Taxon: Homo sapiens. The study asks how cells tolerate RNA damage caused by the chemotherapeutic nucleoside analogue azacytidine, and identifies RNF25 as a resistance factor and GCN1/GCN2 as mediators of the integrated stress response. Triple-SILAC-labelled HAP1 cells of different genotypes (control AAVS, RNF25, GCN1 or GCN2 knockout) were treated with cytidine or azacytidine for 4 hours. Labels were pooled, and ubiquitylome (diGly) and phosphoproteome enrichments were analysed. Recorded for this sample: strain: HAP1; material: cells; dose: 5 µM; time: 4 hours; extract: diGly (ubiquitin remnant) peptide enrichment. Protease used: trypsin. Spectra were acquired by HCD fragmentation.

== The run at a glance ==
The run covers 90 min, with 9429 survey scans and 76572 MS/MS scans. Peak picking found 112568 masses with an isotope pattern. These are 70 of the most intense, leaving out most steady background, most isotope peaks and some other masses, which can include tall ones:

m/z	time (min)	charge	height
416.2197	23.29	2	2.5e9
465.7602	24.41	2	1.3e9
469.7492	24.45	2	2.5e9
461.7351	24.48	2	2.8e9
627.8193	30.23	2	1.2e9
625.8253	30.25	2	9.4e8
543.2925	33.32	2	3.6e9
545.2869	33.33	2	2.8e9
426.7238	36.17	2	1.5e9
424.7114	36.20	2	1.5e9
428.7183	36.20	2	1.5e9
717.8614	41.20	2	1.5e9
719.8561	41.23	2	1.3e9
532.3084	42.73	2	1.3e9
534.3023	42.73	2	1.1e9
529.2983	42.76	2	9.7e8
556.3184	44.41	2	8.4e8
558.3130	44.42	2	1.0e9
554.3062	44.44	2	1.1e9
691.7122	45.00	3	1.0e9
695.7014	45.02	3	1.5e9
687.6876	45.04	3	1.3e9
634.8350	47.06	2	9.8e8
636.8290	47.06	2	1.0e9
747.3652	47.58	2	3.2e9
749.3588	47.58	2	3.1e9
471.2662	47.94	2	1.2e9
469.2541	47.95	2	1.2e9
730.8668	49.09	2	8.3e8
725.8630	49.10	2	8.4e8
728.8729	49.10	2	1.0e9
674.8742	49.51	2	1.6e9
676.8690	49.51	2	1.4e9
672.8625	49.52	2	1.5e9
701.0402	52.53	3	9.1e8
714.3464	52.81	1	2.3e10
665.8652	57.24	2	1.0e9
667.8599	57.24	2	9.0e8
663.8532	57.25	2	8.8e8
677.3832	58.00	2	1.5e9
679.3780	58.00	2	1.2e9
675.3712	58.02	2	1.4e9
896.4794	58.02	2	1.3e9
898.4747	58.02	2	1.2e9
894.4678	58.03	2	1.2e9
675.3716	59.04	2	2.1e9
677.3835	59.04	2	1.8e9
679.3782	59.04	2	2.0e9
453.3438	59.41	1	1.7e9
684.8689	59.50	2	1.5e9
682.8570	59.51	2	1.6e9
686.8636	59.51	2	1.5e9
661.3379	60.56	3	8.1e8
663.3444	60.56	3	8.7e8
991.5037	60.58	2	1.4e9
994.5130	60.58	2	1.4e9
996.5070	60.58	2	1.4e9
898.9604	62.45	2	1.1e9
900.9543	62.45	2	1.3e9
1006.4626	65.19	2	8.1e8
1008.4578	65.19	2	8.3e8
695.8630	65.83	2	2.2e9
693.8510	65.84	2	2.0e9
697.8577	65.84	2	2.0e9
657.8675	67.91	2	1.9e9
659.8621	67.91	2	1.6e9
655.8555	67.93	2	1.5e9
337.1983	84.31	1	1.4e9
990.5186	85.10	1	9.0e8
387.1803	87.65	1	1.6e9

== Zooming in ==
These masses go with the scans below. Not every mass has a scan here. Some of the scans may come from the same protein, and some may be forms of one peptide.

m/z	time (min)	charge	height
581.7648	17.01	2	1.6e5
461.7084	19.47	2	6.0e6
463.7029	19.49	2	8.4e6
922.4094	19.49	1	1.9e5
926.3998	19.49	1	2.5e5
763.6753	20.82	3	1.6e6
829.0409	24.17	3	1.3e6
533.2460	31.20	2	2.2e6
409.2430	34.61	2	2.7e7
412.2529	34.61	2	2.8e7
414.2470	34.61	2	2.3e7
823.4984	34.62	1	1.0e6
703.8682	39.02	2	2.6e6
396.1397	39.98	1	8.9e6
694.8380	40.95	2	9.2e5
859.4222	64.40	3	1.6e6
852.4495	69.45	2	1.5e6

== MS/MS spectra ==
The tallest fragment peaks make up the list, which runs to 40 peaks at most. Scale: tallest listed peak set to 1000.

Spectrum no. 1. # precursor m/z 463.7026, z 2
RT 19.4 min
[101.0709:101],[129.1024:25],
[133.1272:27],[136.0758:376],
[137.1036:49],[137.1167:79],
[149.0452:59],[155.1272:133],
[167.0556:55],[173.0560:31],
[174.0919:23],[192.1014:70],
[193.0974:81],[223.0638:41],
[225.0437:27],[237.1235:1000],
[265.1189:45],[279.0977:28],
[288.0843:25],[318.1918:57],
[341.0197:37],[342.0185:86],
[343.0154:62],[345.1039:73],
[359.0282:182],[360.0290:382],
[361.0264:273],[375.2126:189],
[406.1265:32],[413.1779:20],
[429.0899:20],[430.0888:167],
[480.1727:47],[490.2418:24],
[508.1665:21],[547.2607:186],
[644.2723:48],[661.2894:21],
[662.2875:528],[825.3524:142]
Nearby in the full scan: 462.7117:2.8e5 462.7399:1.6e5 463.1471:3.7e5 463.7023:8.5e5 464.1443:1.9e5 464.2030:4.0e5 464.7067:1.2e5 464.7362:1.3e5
Match: TYDGDGYK(+8) (high, 99%)
Fragment ions: 155.1272: y1; 318.1918: y2; 375.2126: y3; 490.2418: y4; 547.2607: y5; 662.2875: y6; 825.3524: y7; 413.1779: y7++; 265.1189: b2; 137.1167: y1-H2O; 644.2723: y6-H2O; 237.1235: a2; 173.0560: internal DG; 279.0977: internal YD; 288.0843: internal DGD; 345.1039: internal DGDG; 136.0758: Imm-Y

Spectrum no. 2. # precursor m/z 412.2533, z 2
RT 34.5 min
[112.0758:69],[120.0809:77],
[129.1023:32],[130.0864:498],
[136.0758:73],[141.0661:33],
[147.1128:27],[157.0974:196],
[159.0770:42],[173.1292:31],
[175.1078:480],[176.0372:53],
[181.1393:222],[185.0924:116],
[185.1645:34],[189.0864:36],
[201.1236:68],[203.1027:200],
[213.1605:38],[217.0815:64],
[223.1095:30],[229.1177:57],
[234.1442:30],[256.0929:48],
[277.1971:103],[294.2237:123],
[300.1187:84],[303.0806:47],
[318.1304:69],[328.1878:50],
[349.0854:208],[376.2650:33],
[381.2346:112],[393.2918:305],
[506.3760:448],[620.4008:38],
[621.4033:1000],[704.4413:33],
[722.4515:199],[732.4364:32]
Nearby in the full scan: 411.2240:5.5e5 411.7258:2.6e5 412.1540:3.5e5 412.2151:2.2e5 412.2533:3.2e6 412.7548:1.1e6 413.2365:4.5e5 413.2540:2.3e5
Match: TTDIVIR(+6) (high, 99%)
Fragment ions: 181.1393: y1; 294.2237: y2; 393.2918: y3; 506.3760: y4; 621.4033: y5; 722.4515: y6; 203.1027: b2; 318.1304: b3; 277.1971: y2-NH3; 376.2650: y3-NH3; 704.4413: y6-H2O; 185.0924: b2-H2O; 300.1187: b3-H2O; 175.1078: a2; 185.1645: internal IV-CO; 189.0864: internal TD-CO; 201.1236: internal DI-CO; 213.1605: internal IV; 217.0815: internal TD; 229.1177: internal DI; 328.1878: internal DIV

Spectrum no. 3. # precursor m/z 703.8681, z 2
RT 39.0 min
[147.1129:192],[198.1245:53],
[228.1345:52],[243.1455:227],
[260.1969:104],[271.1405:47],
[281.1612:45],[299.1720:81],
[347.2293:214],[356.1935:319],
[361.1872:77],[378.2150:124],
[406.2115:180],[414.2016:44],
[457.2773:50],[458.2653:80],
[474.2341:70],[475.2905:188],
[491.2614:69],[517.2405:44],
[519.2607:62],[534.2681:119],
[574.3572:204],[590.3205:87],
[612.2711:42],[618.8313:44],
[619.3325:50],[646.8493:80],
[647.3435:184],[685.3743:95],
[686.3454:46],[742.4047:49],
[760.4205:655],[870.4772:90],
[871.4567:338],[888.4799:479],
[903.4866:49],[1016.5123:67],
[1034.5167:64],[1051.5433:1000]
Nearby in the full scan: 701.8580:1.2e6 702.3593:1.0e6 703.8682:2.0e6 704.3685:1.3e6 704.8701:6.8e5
Match: (ac)-AK(gg)YQGEVQSLK (high, 99%)
Fragment ions: 147.1129: y1; 260.1969: y2; 347.2293: y3; 475.2905: y4; 574.3572: y5; 760.4205: y7; 888.4799: y8; 1051.5433: y9; 647.3435: y10++; 356.1935: b2; 519.2607: b3; 457.2773: y4-H2O; 458.2653: y4-NH3; 742.4047: y7-H2O; 870.4772: y8-H2O; 871.4567: y8-NH3; 1034.5167: y9-NH3; 491.2614: a3; 228.1345: internal VQ; 378.2150: internal K(gg)Y-CO; 406.2115: internal K(gg)Y; 414.2016: internal QGEV; 534.2681: internal K(gg)YQ

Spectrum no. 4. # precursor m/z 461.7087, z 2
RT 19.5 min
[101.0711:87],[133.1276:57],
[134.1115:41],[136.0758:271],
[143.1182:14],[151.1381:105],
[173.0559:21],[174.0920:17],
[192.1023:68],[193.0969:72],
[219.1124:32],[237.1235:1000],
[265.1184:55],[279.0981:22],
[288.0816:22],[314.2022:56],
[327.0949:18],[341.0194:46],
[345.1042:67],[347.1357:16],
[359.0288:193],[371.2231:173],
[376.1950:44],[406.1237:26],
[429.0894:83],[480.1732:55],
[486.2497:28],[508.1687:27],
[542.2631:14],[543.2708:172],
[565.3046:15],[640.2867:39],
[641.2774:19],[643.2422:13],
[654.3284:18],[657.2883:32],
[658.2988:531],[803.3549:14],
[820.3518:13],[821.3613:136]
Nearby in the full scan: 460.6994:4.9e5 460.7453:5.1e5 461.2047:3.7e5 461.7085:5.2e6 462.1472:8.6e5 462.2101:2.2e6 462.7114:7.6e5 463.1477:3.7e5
Against scan 1, this peptide measures about 3.99 Da lighter. The peaks in common include that scan's b2. Shifted by that mass: scan 1's y1 to 151.1381, y2 to 314.2022, y3 to 371.2231, y4 to 486.2497, y5 to 543.2708.
Match: TYDGDGYK(+4) (high, 99%)
Fragment ions: 151.1381: y1; 314.2022: y2; 371.2231: y3; 486.2497: y4; 543.2708: y5; 658.2988: y6; 821.3613: y7; 265.1184: b2; 133.1276: y1-H2O; 134.1115: y1-NH3; 640.2867: y6-H2O; 641.2774: y6-NH3; 803.3549: y7-H2O; 237.1235: a2; 173.0559: internal DG; 279.0981: internal YD; 288.0816: internal DGD; 345.1042: internal DGDG; 136.0758: Imm-Y

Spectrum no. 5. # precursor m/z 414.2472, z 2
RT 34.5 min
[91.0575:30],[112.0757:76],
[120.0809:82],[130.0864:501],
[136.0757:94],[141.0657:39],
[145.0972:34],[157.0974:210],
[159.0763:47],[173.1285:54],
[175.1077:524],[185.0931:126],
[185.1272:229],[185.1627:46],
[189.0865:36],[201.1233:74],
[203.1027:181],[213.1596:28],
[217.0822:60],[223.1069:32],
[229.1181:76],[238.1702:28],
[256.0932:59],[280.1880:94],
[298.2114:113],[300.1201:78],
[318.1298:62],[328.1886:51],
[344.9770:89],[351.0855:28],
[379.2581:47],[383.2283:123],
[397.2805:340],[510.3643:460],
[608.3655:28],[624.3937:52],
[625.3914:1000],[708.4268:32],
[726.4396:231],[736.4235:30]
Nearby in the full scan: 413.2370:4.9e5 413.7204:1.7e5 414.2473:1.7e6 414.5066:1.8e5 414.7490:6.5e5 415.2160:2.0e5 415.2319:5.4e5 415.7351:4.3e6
Against scan 2, this peptide measures about 3.99 Da heavier. The peaks in common include that scan's b2 and b3. Shifted by that mass: that scan's y1 to 185.1272, y2 to 298.2114, y3 to 397.2805, y4 to 510.3643, y5 to 625.3914.
Match: TTDIVIR(+10) (high, 99%)
Fragment ions: 185.1272: y1; 298.2114: y2; 397.2805: y3; 510.3643: y4; 625.3914: y5; 726.4396: y6; 203.1027: b2; 318.1298: b3; 608.3655: y5-NH3; 708.4268: y6-H2O; 185.0931: b2-H2O; 300.1201: b3-H2O; 175.1077: a2; 189.0865: internal TD-CO; 201.1233: internal DI-CO; 213.1596: internal IV; 217.0822: internal TD; 229.1181: internal DI; 328.1886: internal DIV

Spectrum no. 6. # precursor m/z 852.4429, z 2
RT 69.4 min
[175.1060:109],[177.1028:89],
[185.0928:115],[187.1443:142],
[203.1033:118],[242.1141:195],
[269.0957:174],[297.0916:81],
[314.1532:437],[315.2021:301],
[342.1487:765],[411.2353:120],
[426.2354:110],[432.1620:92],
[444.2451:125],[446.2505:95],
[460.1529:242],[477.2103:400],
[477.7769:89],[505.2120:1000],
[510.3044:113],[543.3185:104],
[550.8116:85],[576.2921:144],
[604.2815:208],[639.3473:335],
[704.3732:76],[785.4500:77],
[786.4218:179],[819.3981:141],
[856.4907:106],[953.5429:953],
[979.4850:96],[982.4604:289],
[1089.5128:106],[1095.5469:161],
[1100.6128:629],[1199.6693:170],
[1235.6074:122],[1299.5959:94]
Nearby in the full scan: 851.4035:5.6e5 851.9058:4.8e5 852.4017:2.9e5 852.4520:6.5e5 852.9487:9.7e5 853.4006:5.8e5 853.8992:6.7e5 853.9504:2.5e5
Match: C[+125.0477]LYVFPAK[+114.0429]VEPAK (fairly high, 90%)
Fragment ions: 315.2021: y3; 444.2451: y4; 543.3185: y5; 785.4500: y6; 856.4907: y7; 953.5429: y8; 1100.6128: y9; 550.8116: y9++; 1199.6693: y10; 342.1487: b2; 505.2120: b3; 604.2815: b4; 426.2354: y4-H2O; 314.1532: a2; 411.2353: internal PAK[+114.0429]; 510.3044: internal PAK[+114.0429]V; 639.3473: internal PAK[+114.0429]VE

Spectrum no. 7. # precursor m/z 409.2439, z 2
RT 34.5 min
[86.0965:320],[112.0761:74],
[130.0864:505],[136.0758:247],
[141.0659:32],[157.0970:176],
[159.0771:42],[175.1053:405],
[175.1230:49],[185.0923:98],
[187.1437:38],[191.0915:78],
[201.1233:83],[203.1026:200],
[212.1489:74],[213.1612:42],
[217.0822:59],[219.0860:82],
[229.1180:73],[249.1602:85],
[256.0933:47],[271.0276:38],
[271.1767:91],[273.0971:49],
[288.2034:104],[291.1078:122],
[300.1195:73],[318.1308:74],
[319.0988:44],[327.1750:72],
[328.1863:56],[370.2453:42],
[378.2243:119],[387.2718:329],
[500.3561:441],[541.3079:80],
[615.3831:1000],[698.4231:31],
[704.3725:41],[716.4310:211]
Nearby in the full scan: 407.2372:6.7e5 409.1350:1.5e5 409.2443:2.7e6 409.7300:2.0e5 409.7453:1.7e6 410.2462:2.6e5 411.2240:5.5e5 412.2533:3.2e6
Compared with scan 2, the neutral mass is about 6.02 Da lighter. Recurring here: that scan's b2 and b3. Moved by the same mass: scan 2's y2 to 288.2034, y3 to 387.2718, y4 to 500.3561, y5 to 615.3831, y6 to 716.4310.
Match: TTDIVIR (high, 99%)
Fragment ions: 288.2034: y2; 387.2718: y3; 500.3561: y4; 615.3831: y5; 716.4310: y6; 203.1026: b2; 318.1308: b3; 271.1767: y2-NH3; 370.2453: y3-NH3; 698.4231: y6-H2O; 185.0923: b2-H2O; 300.1195: b3-H2O; 175.1053: a2; 201.1233: internal DI-CO; 213.1612: internal IV; 217.0822: internal TD; 229.1180: internal DI; 328.1863: internal DIV; 86.0965: Imm-L/I

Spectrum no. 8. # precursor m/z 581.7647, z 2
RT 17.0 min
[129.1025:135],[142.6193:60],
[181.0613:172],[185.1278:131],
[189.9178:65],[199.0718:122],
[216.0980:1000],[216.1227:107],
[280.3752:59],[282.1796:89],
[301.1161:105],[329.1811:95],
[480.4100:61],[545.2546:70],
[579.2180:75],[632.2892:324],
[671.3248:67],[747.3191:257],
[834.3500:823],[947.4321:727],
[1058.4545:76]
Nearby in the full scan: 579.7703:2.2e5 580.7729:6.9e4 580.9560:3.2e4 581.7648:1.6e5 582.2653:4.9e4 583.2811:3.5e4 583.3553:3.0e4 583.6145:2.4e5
Match: SQLSDSSSADR(+10) (high, 99%)
Fragment ions: 185.1278: y1; 545.2546: y5; 632.2892: y6; 747.3191: y7; 834.3500: y8; 947.4321: y9; 216.0980: b2; 329.1811: b3; 1058.4545: y10-NH3; 199.0718: b2-NH3

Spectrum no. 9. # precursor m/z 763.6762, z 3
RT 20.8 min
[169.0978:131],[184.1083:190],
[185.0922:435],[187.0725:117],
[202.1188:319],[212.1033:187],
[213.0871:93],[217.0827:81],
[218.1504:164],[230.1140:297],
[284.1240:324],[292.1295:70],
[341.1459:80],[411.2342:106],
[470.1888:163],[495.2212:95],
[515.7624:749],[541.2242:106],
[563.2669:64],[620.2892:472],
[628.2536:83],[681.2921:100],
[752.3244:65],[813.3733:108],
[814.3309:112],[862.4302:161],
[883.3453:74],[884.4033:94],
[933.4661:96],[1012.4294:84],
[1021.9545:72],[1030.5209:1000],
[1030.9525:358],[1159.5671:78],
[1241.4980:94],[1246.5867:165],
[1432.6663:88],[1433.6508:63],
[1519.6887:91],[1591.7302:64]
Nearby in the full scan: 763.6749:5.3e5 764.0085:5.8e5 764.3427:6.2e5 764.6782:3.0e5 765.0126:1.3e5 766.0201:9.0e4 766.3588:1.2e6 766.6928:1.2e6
Match: QTPADGEASGESEPAK(gg)GSEEAK (high, 99%)
Fragment ions: 218.1504: y2; 563.2669: y5; 620.2892: y6; 862.4302: y7; 933.4661: y8; 1030.5209: y9; 515.7624: y9++; 1159.5671: y10; 1246.5867: y11; 1432.6663: y13; 1519.6887: y14; 230.1140: b2; 1021.9545: y20-NH3++; 212.1033: b2-H2O; 213.0871: b2-NH3; 495.2212: b5-H2O; 681.2921: b7-H2O; 752.3244: b8-H2O; 1241.4980: b13-H2O; 202.1188: a2; 169.0978: internal PA; 187.0725: internal AD; 217.0827: internal ES; 284.1240: internal PAD; 341.1459: internal PADG; 411.2342: internal PAK(gg); 470.1888: internal PADGE; 541.2242: internal PADGEA

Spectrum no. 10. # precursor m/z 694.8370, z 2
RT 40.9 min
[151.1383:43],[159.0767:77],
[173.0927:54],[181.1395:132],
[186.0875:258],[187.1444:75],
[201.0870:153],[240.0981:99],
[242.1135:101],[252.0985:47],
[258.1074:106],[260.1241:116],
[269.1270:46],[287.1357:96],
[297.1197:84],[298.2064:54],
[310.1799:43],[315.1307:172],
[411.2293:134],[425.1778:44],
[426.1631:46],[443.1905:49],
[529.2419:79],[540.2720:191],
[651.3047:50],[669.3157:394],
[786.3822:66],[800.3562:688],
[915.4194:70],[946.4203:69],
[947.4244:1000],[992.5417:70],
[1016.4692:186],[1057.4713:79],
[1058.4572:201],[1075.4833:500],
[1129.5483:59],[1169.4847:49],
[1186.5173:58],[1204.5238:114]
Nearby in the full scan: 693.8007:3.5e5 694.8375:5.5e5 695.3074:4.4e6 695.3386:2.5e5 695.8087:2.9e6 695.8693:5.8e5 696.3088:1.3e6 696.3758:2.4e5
Match: TGTLTENNMEFK(+4) (high, 99%)
Fragment ions: 151.1383: y1; 298.2064: y2; 786.3822: y6; 915.4194: y7; 1016.4692: y8; 1129.5483: y9; 159.0767: b2; 260.1241: b3; 242.1135: b3-H2O

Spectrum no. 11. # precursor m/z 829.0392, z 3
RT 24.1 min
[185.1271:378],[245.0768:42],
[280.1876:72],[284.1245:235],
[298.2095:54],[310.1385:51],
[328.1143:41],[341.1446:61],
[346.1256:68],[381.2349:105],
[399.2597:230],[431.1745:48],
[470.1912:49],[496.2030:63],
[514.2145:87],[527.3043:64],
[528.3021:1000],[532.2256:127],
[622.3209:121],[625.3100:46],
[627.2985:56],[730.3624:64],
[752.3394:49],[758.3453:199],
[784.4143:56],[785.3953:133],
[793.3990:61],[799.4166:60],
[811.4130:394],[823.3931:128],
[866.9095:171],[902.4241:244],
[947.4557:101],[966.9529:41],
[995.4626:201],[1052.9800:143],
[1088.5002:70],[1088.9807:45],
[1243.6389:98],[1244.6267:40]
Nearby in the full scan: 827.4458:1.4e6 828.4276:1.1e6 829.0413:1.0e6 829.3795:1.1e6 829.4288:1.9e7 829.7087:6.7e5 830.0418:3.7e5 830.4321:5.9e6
Match: (pyro)-QTPADGEASGESEPAKGSEEAK(gg)GR (fairly high, 90%)
Fragment ions: 947.4557: y8; 1243.6389: y11; 622.3209: y11++; 730.3624: y13++; 823.3931: y15++; 866.9095: y16++; 902.4241: y17++; 966.9529: y18++; 995.4626: y19++; 1052.9800: y20++; 1088.5002: y21++; 758.3453: y22+++; 310.1385: b3; 496.2030: b5; 527.3043: y4-H2O; 785.3953: y6-H2O; 284.1245: internal PAD; 328.1143: internal ESE-H2O; 341.1446: internal PADG; 346.1256: internal ESE; 470.1912: internal PADGE

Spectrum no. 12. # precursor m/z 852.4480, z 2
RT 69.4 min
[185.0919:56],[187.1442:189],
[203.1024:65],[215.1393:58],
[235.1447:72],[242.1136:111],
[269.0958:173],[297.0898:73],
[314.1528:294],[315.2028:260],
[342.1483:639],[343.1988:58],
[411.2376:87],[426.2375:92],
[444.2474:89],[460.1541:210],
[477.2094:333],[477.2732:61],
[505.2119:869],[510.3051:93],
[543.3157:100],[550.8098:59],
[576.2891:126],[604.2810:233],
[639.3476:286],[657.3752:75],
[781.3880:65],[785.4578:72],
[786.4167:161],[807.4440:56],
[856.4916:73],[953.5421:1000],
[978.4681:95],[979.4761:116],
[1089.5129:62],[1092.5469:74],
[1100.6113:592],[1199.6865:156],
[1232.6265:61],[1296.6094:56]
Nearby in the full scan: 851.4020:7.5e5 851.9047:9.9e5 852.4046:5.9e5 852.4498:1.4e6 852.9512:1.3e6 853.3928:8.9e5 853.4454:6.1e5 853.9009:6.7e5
Same precursor as scan 6 and at about the same time. The peaks in common include that scan's y4, y5, y6, y7, y8, y9, y9++ and y10.
Match: C[+125.0477]LYVFPAK[+114.0429]VEPAK (fairly high, 90%)
Fragment ions: 315.2028: y3; 444.2474: y4; 543.3157: y5; 785.4578: y6; 856.4916: y7; 953.5421: y8; 477.2732: y8++; 1100.6113: y9; 550.8098: y9++; 1199.6865: y10; 342.1483: b2; 505.2119: b3; 604.2810: b4; 426.2375: y4-H2O; 314.1528: a2; 576.2891: a4; 411.2376: internal PAK[+114.0429]; 510.3051: internal PAK[+114.0429]V; 639.3476: internal PAK[+114.0429]VE

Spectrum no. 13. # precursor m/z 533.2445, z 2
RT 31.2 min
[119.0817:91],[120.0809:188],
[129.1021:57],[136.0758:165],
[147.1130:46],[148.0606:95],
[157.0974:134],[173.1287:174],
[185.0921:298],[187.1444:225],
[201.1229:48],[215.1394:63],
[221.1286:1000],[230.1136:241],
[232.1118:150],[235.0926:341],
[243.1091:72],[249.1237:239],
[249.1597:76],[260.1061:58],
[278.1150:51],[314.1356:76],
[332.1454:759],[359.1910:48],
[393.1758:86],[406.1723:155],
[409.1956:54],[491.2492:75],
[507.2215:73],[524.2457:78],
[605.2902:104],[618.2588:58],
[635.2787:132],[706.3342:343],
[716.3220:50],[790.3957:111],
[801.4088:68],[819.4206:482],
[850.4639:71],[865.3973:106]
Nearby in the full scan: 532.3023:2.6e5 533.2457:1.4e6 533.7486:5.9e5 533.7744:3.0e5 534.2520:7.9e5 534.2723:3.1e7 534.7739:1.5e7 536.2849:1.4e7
Match: ETTENENTK (medium, 65%) or something unlisted (very low, 35%)
Fragment ions: 147.1130: y1; 491.2492: y4; 605.2902: y5; 332.1454: b3; 129.1021: y1-H2O; 716.3220: y6-H2O; 409.1956: y7-H2O++; 314.1356: b3-H2O

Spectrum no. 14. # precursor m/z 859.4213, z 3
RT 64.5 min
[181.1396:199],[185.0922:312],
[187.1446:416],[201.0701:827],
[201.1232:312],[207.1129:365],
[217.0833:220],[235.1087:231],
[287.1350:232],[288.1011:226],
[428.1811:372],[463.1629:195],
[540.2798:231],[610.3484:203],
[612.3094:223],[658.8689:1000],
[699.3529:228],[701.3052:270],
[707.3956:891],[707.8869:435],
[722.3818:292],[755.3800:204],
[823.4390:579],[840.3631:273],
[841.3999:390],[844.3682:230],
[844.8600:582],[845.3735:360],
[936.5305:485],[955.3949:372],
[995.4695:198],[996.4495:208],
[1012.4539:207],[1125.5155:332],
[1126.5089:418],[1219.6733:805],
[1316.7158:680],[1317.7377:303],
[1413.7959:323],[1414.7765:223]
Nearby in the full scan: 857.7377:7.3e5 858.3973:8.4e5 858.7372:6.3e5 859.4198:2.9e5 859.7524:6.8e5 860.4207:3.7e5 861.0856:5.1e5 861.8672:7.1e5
Match: SFC[+125.0477]PGGTDSVSPPPSVITQENLGR[+6.0201] (fairly high, 90%)
Fragment ions: 181.1396: y1; 722.3818: y6; 823.4390: y7; 936.5305: y8; 1219.6733: y11; 610.3484: y11++; 1316.7158: y12; 658.8689: y12++; 1413.7959: y13; 707.3956: y13++; 235.1087: b2; 463.1629: b3; 207.1129: a2; 185.0922: internal SP; 217.0833: internal TD; 428.1811: internal PGGTD

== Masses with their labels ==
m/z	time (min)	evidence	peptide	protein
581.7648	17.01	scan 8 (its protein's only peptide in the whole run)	SQLSDSSSADR(+10)	LCOR (rests on one peptide)
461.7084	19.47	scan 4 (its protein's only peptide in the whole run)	TYDGDGYK(+4)	NUDT3 (rests on one peptide)
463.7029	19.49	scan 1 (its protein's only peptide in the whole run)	TYDGDGYK(+8)	NUDT3 (rests on one peptide)
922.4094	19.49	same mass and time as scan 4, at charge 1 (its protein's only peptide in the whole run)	TYDGDGYK(+4)	NUDT3 (rests on one peptide)
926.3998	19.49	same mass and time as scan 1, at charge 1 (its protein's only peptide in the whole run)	TYDGDGYK(+8)	NUDT3 (rests on one peptide)
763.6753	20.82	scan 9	QTPADGEASGESEPAK(gg)GSEEAK	SLC12A2
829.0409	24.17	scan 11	(pyro)-QTPADGEASGESEPAKGSEEAK(gg)GR	SLC12A2
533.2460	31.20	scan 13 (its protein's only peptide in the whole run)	ETTENENTK (uncertain)	CHGB, if the peptide is right (rests on one peptide)
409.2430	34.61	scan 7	TTDIVIR	UBE2O
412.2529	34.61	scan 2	TTDIVIR(+6)	UBE2O
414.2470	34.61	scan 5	TTDIVIR(+10)	UBE2O
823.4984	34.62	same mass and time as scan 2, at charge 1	TTDIVIR(+6)	UBE2O
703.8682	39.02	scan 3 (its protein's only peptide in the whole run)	(ac)-AK(gg)YQGEVQSLK	RNF170 (rests on one peptide)
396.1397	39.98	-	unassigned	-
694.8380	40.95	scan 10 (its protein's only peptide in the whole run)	TGTLTENNMEFK(+4)	ATP11A (rests on one peptide)
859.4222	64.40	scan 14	SFC[+125.0477]PGGTDSVSPPPSVITQENLGR[+6.0201]	UBE2O
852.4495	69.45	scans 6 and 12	C[+125.0477]LYVFPAK[+114.0429]VEPAK	UBE2O

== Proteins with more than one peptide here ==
- Scans 2, 5, 6, 7, 12 and 14: 3 peptides of (E3-independent) E2 ubiquitin-conjugating enzyme (UBE2O, Q9C0C9). These scans cover residues 312-335, 353-365 and 655-661 of its 1292 residues.
- Scans 9 and 11: 2 peptides of Solute carrier family 12 member 2 (SLC12A2, P55011). These scans cover residues 115-138 of its 1212 residues.